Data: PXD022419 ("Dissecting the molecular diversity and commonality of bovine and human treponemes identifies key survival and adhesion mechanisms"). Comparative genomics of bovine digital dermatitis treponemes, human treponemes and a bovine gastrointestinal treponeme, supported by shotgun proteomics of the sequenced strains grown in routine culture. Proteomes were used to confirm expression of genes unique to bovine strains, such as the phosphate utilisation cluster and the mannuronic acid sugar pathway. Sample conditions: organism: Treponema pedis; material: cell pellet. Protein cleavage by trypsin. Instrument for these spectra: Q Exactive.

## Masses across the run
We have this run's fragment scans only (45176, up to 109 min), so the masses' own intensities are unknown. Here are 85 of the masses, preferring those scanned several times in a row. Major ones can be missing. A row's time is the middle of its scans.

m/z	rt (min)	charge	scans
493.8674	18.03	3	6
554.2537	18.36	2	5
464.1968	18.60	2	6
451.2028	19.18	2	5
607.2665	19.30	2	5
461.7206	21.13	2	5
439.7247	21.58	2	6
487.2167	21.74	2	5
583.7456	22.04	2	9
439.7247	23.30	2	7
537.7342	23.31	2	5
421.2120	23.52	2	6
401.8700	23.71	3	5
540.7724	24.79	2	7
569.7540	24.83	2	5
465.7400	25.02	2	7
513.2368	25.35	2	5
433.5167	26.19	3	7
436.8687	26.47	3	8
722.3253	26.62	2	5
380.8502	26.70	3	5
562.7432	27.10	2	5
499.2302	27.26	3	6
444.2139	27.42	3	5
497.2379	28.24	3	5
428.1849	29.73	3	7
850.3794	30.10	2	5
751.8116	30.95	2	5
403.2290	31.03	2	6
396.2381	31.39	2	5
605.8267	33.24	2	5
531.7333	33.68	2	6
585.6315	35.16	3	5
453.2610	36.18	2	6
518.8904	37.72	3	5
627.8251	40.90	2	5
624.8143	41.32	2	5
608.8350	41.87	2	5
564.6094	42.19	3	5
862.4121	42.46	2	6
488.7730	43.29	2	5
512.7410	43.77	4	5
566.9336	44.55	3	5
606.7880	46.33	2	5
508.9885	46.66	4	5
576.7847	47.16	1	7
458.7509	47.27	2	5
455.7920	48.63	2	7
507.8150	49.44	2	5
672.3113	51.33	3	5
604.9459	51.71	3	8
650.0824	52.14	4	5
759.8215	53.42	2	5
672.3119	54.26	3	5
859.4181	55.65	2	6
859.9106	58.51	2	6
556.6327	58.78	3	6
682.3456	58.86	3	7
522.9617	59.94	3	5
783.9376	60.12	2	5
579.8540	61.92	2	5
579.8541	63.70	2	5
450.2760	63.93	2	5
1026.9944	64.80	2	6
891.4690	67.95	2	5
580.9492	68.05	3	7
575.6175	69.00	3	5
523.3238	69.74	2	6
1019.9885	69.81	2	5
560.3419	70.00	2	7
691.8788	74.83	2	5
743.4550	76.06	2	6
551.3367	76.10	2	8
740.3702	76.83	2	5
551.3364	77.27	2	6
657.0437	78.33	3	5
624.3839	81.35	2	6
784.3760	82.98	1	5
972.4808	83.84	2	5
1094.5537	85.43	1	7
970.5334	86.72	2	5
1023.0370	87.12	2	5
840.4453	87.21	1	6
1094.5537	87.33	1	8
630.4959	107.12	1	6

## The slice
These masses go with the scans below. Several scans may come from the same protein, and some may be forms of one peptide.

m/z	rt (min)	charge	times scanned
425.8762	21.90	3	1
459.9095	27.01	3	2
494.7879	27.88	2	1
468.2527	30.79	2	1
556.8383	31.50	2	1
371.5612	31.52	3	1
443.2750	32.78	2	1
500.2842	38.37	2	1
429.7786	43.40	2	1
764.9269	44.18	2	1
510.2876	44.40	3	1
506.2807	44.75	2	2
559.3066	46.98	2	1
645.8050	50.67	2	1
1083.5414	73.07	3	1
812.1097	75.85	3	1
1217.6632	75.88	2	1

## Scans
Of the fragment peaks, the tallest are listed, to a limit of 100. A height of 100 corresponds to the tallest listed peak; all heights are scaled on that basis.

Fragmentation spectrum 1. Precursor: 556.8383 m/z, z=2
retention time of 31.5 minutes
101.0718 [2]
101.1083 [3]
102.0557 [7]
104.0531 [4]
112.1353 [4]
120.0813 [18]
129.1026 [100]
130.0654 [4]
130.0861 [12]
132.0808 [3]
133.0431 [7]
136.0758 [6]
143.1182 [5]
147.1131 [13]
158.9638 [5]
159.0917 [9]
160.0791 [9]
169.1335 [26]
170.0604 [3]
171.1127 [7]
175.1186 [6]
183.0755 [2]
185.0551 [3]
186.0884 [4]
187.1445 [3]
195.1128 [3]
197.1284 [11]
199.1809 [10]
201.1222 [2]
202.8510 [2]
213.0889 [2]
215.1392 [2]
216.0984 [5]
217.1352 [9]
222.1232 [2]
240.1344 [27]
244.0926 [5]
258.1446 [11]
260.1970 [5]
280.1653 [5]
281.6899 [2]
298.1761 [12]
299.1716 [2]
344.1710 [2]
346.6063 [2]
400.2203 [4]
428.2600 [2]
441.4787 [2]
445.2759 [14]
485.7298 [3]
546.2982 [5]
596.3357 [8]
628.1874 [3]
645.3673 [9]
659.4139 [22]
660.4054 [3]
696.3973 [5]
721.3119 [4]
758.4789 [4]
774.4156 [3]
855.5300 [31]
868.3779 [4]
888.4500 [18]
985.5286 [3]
Peak assignments: y1+ 147.1131; y2+ 260.1970; y4+ 445.2759; y6+ 659.4139; y7+ 758.4789; y8+ 855.5300; b2+ 258.1446; y1-H2O+ 129.1026; y1-NH3+ 130.0861; b2-H2O+ 240.1344; a1+ 101.1083; int(PVT-H2O) 280.1653; int(PVT) 298.1761; int(LGQ) 299.1716; int(TLGQ) 400.2203; Q immonium 101.0718; E immonium 102.0557
Proposed peptides:
- KEPVTLGQLK: confident, 99%
Likely interfering peptide: IINEVSGINR, 2+, precursor 557.82. Ions: y1+ 175.1186; y5+ 546.2982; y6+ 645.3673; y7+ 774.4156; y8+ 888.4500

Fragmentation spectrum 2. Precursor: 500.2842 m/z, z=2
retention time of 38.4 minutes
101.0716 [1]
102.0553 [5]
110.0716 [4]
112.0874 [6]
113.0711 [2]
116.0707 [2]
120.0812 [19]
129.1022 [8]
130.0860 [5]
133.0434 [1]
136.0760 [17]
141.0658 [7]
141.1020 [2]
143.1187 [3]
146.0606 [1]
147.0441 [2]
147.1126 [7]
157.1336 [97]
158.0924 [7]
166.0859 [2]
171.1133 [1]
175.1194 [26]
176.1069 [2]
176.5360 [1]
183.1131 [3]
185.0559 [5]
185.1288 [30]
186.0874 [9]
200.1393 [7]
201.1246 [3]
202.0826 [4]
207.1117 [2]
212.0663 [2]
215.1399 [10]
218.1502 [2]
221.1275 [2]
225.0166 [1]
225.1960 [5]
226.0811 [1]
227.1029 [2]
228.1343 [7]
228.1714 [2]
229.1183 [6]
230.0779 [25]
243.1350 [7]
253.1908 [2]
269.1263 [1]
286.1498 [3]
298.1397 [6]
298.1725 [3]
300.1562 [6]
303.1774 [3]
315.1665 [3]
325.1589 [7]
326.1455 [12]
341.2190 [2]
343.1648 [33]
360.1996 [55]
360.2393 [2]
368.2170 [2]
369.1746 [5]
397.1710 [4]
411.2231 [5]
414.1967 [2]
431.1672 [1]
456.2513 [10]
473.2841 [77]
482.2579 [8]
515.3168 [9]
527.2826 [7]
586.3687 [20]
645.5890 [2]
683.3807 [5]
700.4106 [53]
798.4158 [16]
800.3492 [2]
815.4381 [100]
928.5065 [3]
Peak assignments: y1+ 175.1194; y2+ 303.1774; y3+ 360.1996; y4+ 473.2841; y5+ 586.3687; y6+ 700.4106; y7+ 815.4381; b2+ 185.1288; b3+ 300.1562; b4+ 414.1967; b5+ 527.2826; y1-NH3+ 158.0924; y2-NH3+ 286.1498; y6-NH3+ 683.3807; y7-NH3+ 798.4158; b4-NH3+ 397.1710; a2+ 157.1336; int(IG-CO) 143.1187; int(IG) 171.1133; int(GQ) 186.0874; int(NL-CO) 200.1393; int(LD-CO) 201.1246; int(DN-CO) 202.0826; int(NL) 228.1343; int(LD) 229.1183; int(DN) 230.0779; int(NLI) 341.2190; int(LDN) 343.1648; Q immonium 101.0716; R-NH3 immonium 112.0874
Proposed peptides:
- ALDNLIGQR: confident, 99%

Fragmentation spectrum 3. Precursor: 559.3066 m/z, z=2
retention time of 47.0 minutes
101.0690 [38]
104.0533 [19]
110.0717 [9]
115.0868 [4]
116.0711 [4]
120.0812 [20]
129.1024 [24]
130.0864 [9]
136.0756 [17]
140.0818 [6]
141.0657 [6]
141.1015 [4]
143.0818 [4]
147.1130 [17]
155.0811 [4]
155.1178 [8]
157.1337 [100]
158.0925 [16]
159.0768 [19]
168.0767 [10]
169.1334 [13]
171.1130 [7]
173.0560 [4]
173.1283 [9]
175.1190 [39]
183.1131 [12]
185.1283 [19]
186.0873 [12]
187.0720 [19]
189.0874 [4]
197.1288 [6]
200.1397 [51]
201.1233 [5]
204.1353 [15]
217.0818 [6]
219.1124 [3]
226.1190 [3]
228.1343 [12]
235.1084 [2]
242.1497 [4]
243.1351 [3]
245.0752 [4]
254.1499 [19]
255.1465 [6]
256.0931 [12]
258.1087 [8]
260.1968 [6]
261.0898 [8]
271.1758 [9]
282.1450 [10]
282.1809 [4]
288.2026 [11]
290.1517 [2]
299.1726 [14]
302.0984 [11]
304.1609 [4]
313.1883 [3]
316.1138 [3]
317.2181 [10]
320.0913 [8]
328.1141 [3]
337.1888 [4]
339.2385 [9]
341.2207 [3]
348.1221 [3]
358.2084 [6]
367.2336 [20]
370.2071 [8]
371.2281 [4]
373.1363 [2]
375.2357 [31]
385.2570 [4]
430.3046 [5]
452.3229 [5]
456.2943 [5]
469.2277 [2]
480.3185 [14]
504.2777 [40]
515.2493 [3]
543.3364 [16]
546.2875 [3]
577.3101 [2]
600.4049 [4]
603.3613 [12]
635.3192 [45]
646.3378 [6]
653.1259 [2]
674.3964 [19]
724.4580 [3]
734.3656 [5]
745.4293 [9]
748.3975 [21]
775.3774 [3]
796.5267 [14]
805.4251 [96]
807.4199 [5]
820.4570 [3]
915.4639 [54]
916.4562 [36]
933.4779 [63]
Peak assignments: y1+ 175.1190; y2+ 288.2026; y3+ 375.2357; y4+ 504.2777; y5+ 635.3192; y6+ 748.3975; y7+ 805.4251; y8+ 933.4779; b2+ 185.1283; b3+ 313.1883; b4+ 370.2071; y1-NH3+ 158.0925; y2-NH3+ 271.1758; y3-NH3+ 358.2084; y8-H2O+ 915.4639; y8-NH3+ 916.4562; a2+ 157.1337; int(GL) 171.1130; int(SL-CO) 173.1283; int(SL-H2O) 183.1131; int(QG) 186.0873; int(ES-CO) 189.0874; int(SL) 201.1233; int(ES) 217.0818; int(IQ) 242.1497; int(ME) 261.0898; int(IQG) 299.1726; int(MES) 348.1221; M immonium 104.0533
Proposed peptides:
- AIQGLMESLR: confident, 99%
Likely interfering peptide: DADAAAFAIPR, 2+, precursor 559.29. Ions: b2+ 187.0720; b3+ 302.0984; b4+ 373.1363; y3+ 385.2570; y4+ 456.2943; y5+ 603.3613; y6+ 674.3964

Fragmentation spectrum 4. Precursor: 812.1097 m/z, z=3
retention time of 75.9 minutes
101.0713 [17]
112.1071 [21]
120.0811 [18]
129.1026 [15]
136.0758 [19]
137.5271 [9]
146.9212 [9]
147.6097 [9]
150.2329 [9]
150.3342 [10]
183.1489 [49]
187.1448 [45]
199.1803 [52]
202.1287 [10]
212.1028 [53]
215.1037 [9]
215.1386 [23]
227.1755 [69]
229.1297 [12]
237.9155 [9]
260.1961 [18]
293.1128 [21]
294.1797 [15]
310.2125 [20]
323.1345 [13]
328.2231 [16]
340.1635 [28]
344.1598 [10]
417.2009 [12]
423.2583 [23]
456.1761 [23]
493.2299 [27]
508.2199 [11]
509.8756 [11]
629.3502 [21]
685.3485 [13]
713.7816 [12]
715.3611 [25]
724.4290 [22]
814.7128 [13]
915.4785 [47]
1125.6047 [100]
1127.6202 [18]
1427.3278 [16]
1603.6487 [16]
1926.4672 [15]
Peak assignments: y2+ 260.1961; y3+ 423.2583; y5+ 715.3611; y7+ 915.4785; y9+ 1125.6047; b2+ 227.1755; b3+ 328.2231; y1-H2O+ 129.1026; b3-H2O+ 310.2125; b7-H2O+ 724.4290; a2+ 199.1803; int(YEY) 456.1761; int(TVYE) 493.2299; Q immonium 101.0713; Y immonium 136.0758
Proposed peptides:
- LLTLSDVIDPNQPITVYEYIK: probable, 90%

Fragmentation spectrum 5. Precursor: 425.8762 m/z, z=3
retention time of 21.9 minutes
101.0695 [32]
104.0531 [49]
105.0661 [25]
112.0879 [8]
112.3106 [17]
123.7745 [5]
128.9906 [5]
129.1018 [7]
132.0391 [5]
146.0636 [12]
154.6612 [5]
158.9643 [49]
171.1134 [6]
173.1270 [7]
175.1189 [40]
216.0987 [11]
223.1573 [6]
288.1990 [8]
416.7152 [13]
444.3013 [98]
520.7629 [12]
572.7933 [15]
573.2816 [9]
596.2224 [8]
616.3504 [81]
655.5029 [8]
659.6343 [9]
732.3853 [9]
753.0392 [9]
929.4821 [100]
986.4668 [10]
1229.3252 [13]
Peak assignments: y1+ 175.1189; y3+ 444.3013; y5+ 616.3504; y7++ 416.7152; y8+ 929.4821; y10++ 572.7933; y9-NH3++ 520.7629; int(SQ) 216.0987; Q immonium 101.0695; M immonium 104.0531; R-NH3 immonium 112.0879
Proposed peptides:
- MSQPTDGDIRR: confident, 99%

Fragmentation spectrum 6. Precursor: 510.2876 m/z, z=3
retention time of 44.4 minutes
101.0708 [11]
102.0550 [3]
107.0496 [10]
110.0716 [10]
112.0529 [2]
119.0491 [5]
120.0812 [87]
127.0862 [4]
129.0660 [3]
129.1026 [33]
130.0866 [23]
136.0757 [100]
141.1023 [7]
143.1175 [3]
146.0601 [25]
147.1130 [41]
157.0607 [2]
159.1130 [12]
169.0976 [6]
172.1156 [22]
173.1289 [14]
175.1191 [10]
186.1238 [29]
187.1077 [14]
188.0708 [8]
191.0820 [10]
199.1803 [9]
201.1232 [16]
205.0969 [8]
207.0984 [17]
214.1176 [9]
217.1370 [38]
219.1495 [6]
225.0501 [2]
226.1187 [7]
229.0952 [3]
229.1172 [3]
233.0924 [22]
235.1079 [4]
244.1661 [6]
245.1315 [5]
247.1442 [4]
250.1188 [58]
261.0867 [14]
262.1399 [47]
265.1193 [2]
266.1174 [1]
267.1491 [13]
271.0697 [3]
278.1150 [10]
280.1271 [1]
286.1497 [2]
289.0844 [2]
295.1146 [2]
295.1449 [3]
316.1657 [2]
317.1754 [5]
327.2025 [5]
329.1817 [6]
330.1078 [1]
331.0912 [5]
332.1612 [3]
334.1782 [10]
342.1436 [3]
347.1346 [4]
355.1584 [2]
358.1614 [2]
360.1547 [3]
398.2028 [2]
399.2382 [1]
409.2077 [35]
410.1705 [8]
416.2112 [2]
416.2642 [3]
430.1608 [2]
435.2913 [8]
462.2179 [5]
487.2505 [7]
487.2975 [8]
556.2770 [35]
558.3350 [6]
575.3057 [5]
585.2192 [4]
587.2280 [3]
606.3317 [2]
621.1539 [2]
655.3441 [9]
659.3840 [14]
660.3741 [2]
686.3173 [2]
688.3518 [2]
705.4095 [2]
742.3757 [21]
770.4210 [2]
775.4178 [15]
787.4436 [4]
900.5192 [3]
Peak assignments: y1+ 175.1191; y3+ 416.2642; y4+ 487.2975; y5+ 558.3350; y6+ 659.3840; y7+ 787.4436; y8+ 900.5192; b2+ 214.1176; b3+ 327.2025; y2-NH3+ 286.1497; y3-NH3+ 399.2382; y7-NH3+ 770.4210; a2+ 186.1238; Q immonium 101.0708
Proposed peptides:
- NVLSSQLQTAALQR: probable, 90%
Likely interfering peptide: NYSVFFDK, 2+, precursor 510.25. Ions: y1+ 147.1130; y2+ 262.1399; b2+ 278.1150; y3+ 409.2077; y4+ 556.2770; y5+ 655.3441; y6+ 742.3757

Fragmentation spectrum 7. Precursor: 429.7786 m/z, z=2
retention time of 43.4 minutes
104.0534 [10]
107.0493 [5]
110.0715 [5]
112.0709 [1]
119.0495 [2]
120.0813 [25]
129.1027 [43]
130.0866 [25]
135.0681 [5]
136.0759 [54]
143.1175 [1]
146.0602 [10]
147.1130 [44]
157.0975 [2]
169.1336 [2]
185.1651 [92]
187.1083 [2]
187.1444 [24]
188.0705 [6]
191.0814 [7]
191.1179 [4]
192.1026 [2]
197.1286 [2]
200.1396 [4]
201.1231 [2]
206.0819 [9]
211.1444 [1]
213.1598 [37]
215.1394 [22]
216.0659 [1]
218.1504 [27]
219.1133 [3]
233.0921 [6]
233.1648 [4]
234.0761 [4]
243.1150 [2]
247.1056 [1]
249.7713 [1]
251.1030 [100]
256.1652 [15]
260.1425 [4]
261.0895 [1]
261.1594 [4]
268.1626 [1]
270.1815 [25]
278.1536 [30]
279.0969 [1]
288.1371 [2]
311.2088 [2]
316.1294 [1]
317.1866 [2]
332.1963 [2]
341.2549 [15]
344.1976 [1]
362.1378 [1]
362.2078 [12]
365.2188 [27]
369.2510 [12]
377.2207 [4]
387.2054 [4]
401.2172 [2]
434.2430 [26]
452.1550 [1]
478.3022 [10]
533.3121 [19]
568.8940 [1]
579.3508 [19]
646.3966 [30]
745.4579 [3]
Peak assignments: y1+ 147.1130; y2+ 278.1536; y3+ 377.2207; y4+ 434.2430; y5+ 533.3121; y6+ 646.3966; y7+ 745.4579; b2+ 213.1598; y1-H2O+ 129.1027; y1-NH3+ 130.0866; y2-H2O+ 260.1425; a2+ 185.1651; int(VGV) 256.1652; int(IVG) 270.1815; int(GVM) 288.1371; int(VIVG) 369.2510; int(VGVM) 387.2054; M immonium 104.0534
Proposed peptides:
- LVIVGVMK: confident, 99%

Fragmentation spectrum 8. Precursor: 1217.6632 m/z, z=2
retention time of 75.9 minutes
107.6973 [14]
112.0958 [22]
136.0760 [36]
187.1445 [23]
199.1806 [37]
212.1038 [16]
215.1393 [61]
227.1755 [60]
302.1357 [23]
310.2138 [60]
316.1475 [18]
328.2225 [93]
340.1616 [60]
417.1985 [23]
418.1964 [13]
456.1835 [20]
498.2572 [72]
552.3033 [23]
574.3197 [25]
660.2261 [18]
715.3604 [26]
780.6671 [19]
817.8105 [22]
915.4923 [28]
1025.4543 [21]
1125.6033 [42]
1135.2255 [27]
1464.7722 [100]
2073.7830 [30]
The same neutral mass as scan 4, in a different charge state and at about the same time. Shared peaks include scan 4's b2+, b3+, y5+ and y7+.
Peak assignments: y4+ 552.3033; y5+ 715.3604; y7+ 915.4923; y12+ 1464.7722; b2+ 227.1755; b3+ 328.2225; b3-H2O+ 310.2138; a2+ 199.1806; int(LT-CO) 187.1445; int(PN) 212.1038; int(LT) 215.1393; int(SDV) 302.1357; int(LSD) 316.1475; int(PNQ) 340.1616; int(TLSD) 417.1985; int(PITVY) 574.3197; Y immonium 136.0760
Proposed peptides:
- LLTLSDVIDPNQPITVYEYIK: probable, 90%

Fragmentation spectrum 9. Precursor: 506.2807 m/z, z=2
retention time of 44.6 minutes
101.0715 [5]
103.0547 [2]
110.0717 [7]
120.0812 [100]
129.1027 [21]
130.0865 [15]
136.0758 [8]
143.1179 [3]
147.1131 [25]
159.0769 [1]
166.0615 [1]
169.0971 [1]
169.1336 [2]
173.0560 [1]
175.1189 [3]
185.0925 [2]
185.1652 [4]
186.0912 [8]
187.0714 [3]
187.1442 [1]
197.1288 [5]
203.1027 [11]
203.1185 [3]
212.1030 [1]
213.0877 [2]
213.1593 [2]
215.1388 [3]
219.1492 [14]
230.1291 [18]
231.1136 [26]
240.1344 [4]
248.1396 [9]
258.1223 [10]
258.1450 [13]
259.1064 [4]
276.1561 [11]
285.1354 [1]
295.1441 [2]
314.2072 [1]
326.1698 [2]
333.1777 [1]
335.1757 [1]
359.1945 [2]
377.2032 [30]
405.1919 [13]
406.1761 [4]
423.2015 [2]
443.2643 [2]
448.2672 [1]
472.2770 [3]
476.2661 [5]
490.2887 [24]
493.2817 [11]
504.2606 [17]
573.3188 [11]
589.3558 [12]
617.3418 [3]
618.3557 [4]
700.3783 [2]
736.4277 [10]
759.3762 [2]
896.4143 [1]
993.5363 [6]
Peak assignments: y1+ 147.1131; y2+ 276.1561; y3+ 377.2032; y4+ 490.2887; y5+ 589.3558; y6+ 736.4277; b3+ 423.2015; y1-H2O+ 129.1027; y1-NH3+ 130.0865; y2-H2O+ 258.1450; y3-H2O+ 359.1945; y4-H2O+ 472.2770; b2-H2O+ 258.1223; b2-NH3+ 259.1064; b3-H2O+ 405.1919; b3-NH3+ 406.1761; b4-H2O+ 504.2606; b5-H2O+ 617.3418; a1+ 101.0715; a2+ 248.1396; int(VI-CO) 185.1652; int(IT-CO) 187.1442; int(IT-H2O) 197.1288; int(VI) 213.1593; int(IT) 215.1388; int(FF) 295.1441; int(VIT) 314.2072; F immonium 120.0812
Proposed peptides:
- QFFVITEK: confident, 99%

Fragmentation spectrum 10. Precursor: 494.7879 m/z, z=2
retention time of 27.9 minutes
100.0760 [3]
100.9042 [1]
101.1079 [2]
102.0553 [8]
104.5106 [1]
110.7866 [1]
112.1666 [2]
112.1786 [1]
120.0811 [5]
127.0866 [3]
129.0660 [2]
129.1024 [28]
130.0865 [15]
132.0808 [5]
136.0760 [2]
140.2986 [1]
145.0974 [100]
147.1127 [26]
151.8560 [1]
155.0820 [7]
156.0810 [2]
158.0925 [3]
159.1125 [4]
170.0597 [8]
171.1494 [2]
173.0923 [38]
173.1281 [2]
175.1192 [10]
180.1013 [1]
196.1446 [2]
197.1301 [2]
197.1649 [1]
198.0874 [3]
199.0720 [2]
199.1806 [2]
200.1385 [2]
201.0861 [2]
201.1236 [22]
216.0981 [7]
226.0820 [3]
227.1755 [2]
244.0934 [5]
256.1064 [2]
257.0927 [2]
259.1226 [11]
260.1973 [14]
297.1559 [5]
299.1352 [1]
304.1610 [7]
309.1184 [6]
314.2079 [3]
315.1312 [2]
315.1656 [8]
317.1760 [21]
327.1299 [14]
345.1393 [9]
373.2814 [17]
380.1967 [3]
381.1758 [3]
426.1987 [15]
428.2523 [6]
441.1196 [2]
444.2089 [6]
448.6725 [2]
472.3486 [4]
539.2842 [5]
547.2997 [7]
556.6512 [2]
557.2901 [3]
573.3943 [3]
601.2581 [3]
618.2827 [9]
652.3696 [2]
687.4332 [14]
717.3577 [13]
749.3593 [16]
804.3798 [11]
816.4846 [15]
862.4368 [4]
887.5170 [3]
Peak assignments: y1+ 147.1127; y2+ 260.1973; y3+ 373.2814; y4+ 472.3486; y5+ 573.3943; y6+ 687.4332; y7+ 816.4846; y8+ 887.5170; b2+ 173.0923; y1-H2O+ 129.1024; y1-NH3+ 130.0865; b2-H2O+ 155.0820; a2+ 145.0974; int(TV-CO) 173.1281; int(NT-H2O) 198.0874; int(LI-CO) 199.1806; int(AE) 201.0861; int(TV) 201.1236; int(NT) 216.0981; int(EN-H2O) 226.0820; int(LI) 227.1755; int(EN) 244.0934; int(NTV-H2O) 297.1559; int(TVL) 314.2079; int(AEN) 315.1312; int(NTV) 315.1656; int(ENT-H2O) 327.1299; int(ENT) 345.1393; int(NTVL) 428.2523; int(ENTV) 444.2089; K immonium 101.1079; E immonium 102.0553
Proposed peptides:
- TAENTVLIK: confident, 99%

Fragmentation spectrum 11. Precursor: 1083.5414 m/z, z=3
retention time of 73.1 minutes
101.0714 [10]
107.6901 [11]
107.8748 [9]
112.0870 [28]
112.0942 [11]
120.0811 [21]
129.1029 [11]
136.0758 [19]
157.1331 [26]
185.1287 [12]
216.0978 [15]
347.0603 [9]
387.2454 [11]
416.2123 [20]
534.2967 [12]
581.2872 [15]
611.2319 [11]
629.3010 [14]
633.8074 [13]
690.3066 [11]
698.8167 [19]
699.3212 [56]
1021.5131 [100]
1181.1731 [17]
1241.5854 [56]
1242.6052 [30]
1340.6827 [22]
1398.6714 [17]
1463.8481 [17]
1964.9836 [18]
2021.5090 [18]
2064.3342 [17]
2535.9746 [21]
Peak assignments: y5+ 581.2872; y9+ 1021.5131; y11+ 1241.5854; y12+ 1340.6827; b2+ 185.1287; b12++ 698.8167; y1-H2O+ 129.1029; b12-NH3++ 690.3066; a2+ 157.1331; int(SQ) 216.0978; Q immonium 101.0714; F immonium 120.0811; Y immonium 136.0758
Proposed peptides:
- ALDSEVKDYFNNILASQVGYPITESEFAK: possible, 60%
- something else: possible, 40%

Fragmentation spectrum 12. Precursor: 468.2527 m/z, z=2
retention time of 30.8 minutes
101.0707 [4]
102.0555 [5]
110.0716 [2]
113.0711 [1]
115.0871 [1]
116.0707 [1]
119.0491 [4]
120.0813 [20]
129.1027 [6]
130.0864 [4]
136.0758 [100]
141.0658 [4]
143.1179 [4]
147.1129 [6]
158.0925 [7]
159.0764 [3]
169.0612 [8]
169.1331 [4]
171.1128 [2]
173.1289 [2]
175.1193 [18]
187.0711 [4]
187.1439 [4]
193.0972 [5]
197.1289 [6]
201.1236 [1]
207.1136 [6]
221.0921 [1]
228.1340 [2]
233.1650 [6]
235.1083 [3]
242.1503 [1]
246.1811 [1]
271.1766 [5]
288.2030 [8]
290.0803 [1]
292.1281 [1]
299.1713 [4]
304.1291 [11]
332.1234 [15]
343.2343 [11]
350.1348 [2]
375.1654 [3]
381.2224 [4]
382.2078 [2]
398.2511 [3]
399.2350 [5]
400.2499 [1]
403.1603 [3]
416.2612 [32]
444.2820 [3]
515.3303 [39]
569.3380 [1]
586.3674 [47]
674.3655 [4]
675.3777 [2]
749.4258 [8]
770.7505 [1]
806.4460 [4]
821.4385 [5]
Peak assignments: y1+ 175.1193; y2+ 288.2030; y3+ 416.2612; y4+ 515.3303; y5+ 586.3674; y6+ 749.4258; y7+ 806.4460; b2+ 187.0711; b3+ 350.1348; y1-NH3+ 158.0925; y2-NH3+ 271.1766; y3-H2O+ 398.2511; y3-NH3+ 399.2350; y5-NH3+ 569.3380; b2-H2O+ 169.0612; b3-H2O+ 332.1234; b4-H2O+ 403.1603; a1+ 102.0555; a2+ 159.0764; int(AV-CO) 143.1179; int(AV) 171.1128; int(GY-CO) 193.0972; int(YA-CO) 207.1136; int(GY) 221.0921; int(VQ) 228.1340; int(YA) 235.1083; int(QI) 242.1503; int(GYA) 292.1281; int(AVQ) 299.1713; Q immonium 101.0707; Y immonium 136.0758
Proposed peptides:
- EGYAVQIR: confident, 99%

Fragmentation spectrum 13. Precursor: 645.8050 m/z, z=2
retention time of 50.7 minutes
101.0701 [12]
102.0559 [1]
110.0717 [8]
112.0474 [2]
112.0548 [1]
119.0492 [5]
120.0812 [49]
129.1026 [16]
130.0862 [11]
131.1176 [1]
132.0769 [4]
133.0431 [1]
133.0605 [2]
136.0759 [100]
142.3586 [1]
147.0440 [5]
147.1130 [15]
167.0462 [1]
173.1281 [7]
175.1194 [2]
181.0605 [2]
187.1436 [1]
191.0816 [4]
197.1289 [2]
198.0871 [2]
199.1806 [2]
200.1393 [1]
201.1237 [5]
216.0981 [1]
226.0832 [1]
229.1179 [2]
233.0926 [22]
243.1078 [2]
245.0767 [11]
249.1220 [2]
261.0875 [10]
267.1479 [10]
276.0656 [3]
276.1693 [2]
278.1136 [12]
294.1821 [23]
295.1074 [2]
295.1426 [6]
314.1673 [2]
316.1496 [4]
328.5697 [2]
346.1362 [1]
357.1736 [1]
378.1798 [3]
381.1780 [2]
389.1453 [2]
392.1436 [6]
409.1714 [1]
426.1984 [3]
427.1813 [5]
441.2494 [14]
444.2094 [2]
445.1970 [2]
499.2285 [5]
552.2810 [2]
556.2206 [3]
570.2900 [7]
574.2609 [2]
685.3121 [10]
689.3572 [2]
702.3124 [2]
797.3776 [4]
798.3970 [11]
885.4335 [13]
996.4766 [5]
Peak assignments: y1+ 147.1130; y2+ 294.1821; y3+ 441.2494; y4+ 570.2900; y5+ 685.3121; y6+ 798.3970; y7+ 885.4335; b2+ 278.1136; y1-H2O+ 129.1026; y1-NH3+ 130.0862; y2-H2O+ 276.1693; y4-H2O+ 552.2810; y8-NH3+ 996.4766; b2-NH3+ 261.0875; b3-NH3+ 389.1453; a3+ 378.1798; int(SL-CO) 173.1281; int(QS-H2O) 198.0871; int(SL) 201.1237; int(QS) 216.0981; int(LD) 229.1179; int(NQ) 243.1078; int(DE) 245.0767; int(FF-CO) 267.1479; int(FF) 295.1426; int(SLD) 316.1496; int(DEF) 392.1436; int(QSLD) 444.2094; Q immonium 101.0701; E immonium 102.0559; F immonium 120.0812; Y immonium 136.0759
Proposed peptides:
- YNQSLDEFFK: confident, 99%

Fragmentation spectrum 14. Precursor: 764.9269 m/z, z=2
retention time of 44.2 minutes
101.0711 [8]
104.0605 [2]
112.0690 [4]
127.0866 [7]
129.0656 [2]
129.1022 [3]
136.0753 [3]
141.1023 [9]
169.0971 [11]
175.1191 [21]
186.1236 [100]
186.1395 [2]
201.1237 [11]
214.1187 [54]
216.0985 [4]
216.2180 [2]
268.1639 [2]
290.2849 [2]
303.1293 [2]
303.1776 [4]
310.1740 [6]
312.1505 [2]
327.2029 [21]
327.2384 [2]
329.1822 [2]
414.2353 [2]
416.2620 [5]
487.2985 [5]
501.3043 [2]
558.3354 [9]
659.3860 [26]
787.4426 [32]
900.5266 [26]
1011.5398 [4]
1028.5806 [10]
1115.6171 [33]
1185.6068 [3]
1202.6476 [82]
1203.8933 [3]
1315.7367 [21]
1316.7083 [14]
The same neutral mass as scan 6, at another charge and at about the same time. Recurring here: scan 6's b3+, y1+, y3+, y4+, y5+, y6+, y7+ and y8+.
Peak assignments: y1+ 175.1191; y2+ 303.1776; y3+ 416.2620; y4+ 487.2985; y5+ 558.3354; y6+ 659.3860; y7+ 787.4426; y8+ 900.5266; y9+ 1028.5806; y10+ 1115.6171; y11+ 1202.6476; y12+ 1315.7367; b2+ 214.1187; b3+ 327.2029; b4+ 414.2353; b3-NH3+ 310.1740; a2+ 186.1236; int(LS) 201.1237; int(SQ) 216.0985; int(SSQ) 303.1293; int(SQL) 329.1822; Q immonium 101.0711
Proposed peptides:
- NVLSSQLQTAALQR: confident, 99%

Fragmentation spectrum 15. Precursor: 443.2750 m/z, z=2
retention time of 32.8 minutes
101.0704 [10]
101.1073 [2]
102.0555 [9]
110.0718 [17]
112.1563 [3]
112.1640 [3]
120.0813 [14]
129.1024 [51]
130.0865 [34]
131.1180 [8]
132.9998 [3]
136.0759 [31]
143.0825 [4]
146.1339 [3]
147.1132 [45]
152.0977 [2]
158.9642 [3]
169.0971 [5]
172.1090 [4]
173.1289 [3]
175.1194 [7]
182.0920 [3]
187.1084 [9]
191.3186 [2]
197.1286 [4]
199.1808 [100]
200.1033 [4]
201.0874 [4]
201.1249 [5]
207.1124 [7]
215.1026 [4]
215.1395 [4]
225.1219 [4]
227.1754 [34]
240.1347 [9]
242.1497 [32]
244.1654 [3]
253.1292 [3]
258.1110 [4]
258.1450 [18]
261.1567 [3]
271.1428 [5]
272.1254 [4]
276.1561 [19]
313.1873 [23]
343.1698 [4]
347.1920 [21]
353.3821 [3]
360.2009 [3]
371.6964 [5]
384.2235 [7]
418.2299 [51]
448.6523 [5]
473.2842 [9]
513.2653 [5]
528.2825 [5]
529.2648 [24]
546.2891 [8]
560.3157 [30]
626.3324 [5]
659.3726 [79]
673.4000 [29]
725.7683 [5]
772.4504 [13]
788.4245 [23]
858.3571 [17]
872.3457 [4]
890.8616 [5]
Peak assignments: y1+ 147.1132; y2+ 276.1561; y3+ 347.1920; y4+ 418.2299; y5+ 546.2891; y6+ 659.3726; y7+ 772.4504; b2+ 227.1754; y1-H2O+ 129.1024; y1-NH3+ 130.0865; y2-H2O+ 258.1450; y5-H2O+ 528.2825; y5-NH3+ 529.2648; a2+ 199.1808; int(AA) 143.0825; int(QA-CO) 172.1090; int(QA) 200.1033; int(AE) 201.0874; int(LQ) 242.1497; int(QAA) 271.1428; int(AAE) 272.1254; int(LQA) 313.1873; int(LQAA) 384.2235; Q immonium 101.0704; K immonium 101.1073; E immonium 102.0555
Proposed peptides:
- LLLQAAEK: confident, 98%
Likely interfering peptide: VDLSINAR, 2+, precursor 444.25. Ions: y1+ 175.1194; b2+ 215.1026; y3+ 360.2009; y4+ 473.2842; y5+ 560.3157; y6+ 673.4000; y7+ 788.4245

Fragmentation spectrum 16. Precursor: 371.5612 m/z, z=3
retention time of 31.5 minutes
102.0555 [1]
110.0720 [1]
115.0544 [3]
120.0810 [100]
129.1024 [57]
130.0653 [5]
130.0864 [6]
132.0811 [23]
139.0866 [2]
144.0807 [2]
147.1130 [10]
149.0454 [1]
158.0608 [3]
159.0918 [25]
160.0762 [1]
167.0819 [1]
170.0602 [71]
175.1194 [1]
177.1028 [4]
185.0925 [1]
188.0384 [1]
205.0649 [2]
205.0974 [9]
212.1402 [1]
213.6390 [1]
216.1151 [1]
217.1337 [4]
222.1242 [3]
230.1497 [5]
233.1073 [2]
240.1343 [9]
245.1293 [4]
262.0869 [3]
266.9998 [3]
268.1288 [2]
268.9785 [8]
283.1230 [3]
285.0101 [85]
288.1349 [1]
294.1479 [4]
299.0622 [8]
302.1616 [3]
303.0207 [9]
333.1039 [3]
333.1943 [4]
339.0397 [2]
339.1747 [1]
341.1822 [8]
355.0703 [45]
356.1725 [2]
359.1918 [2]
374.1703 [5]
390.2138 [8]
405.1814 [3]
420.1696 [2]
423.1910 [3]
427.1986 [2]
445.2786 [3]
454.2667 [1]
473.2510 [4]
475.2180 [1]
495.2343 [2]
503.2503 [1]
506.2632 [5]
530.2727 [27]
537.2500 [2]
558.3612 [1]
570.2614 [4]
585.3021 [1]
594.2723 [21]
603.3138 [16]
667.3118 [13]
Peak assignments: y1+ 147.1130; y4+ 445.2786; y5+ 558.3612; b4+ 454.2667; y1-H2O+ 129.1024; y1-NH3+ 130.0864; b2-H2O+ 240.1343; a2+ 230.1497; E immonium 102.0555
Proposed peptides:
- KEPVTLGQLK: probable, 90%

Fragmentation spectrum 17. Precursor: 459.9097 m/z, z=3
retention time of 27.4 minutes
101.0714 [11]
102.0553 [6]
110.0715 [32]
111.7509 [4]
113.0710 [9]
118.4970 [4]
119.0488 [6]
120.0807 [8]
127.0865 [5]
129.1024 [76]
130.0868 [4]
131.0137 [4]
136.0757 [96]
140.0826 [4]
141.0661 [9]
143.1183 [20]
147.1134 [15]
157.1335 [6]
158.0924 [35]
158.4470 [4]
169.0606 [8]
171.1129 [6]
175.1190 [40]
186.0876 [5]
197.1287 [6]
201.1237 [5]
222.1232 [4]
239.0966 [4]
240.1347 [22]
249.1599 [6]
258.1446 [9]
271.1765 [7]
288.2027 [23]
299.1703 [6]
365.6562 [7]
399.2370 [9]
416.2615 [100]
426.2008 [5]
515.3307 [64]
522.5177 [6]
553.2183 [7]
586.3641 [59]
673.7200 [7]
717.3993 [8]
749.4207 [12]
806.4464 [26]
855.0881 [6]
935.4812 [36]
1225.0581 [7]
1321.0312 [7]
Against scan 12, this peptide measures about 442.22 Da heavier. The peaks in common include scan 12's y1+, y2+, y3+, y4+, y5+, y6+ and y7+.
Peak assignments: y1+ 175.1190; y2+ 288.2027; y3+ 416.2615; y4+ 515.3307; y5+ 586.3641; y6+ 749.4207; y7+ 806.4464; y8+ 935.4812; b2+ 186.0876; y2-NH3+ 271.1765; y3-NH3+ 399.2370; b2-NH3+ 169.0606; b4-NH3+ 426.2008; a2+ 158.0924; int(AV-CO) 143.1183; int(AV) 171.1129; int(EK-H2O) 240.1347; int(EK) 258.1446; int(AVQ) 299.1703; Q immonium 101.0714; E immonium 102.0553; Y immonium 136.0757
Proposed peptides:
- NAEKEGYAVQIR: confident, 99%

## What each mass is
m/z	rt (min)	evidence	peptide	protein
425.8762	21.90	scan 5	MSQPTDGDIRR	Basic membrane protein (S6A1J5)
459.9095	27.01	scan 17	NAEKEGYAVQIR	Basic membrane protein (S6A1J5)
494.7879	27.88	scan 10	TAENTVLIK	Basic membrane protein (S6A1J5)
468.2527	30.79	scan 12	EGYAVQIR	Basic membrane protein (S6A1J5)
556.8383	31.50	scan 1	KEPVTLGQLK	Basic membrane protein (S6A1J5)
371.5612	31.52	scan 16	KEPVTLGQLK	Basic membrane protein (S6A1J5)
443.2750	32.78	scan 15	LLLQAAEK	Basic membrane protein (S6A1J5)
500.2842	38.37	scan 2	ALDNLIGQR	Basic membrane protein (S6A1J5)
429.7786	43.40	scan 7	LVIVGVMK	Basic membrane protein (S6A1J5)
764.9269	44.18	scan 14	NVLSSQLQTAALQR	Basic membrane protein (S6A1J5)
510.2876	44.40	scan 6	NVLSSQLQTAALQR	Basic membrane protein (S6A1J5)
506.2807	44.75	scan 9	QFFVITEK	Basic membrane protein (S6A1J5)
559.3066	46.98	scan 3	AIQGLMESLR	Basic membrane protein (S6A1J5)
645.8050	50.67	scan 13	YNQSLDEFFK	Basic membrane protein (S6A1J5)
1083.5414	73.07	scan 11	ALDSEVKDYFNNILASQVGYPITESEFAK (uncertain)	Basic membrane protein (S6A1J5), if the peptide is right
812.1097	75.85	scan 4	LLTLSDVIDPNQPITVYEYIK	Basic membrane protein (S6A1J5)
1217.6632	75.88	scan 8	LLTLSDVIDPNQPITVYEYIK	Basic membrane protein (S6A1J5)

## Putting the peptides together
- Scans 1, 2, 3, 4, 5, 6, 7, 8, 9, 10, 12, 13, 14, 15, 16 and 17: 13 peptides of Basic membrane protein (TPE_2259, S6A1J5, Treponema pedis). These scans cover residues 35-44, 66-82, 121-130, 165-175, 192-199, 230-241, 282-289 and 294-347 of its 358 residues. Scan 11 may belong here too.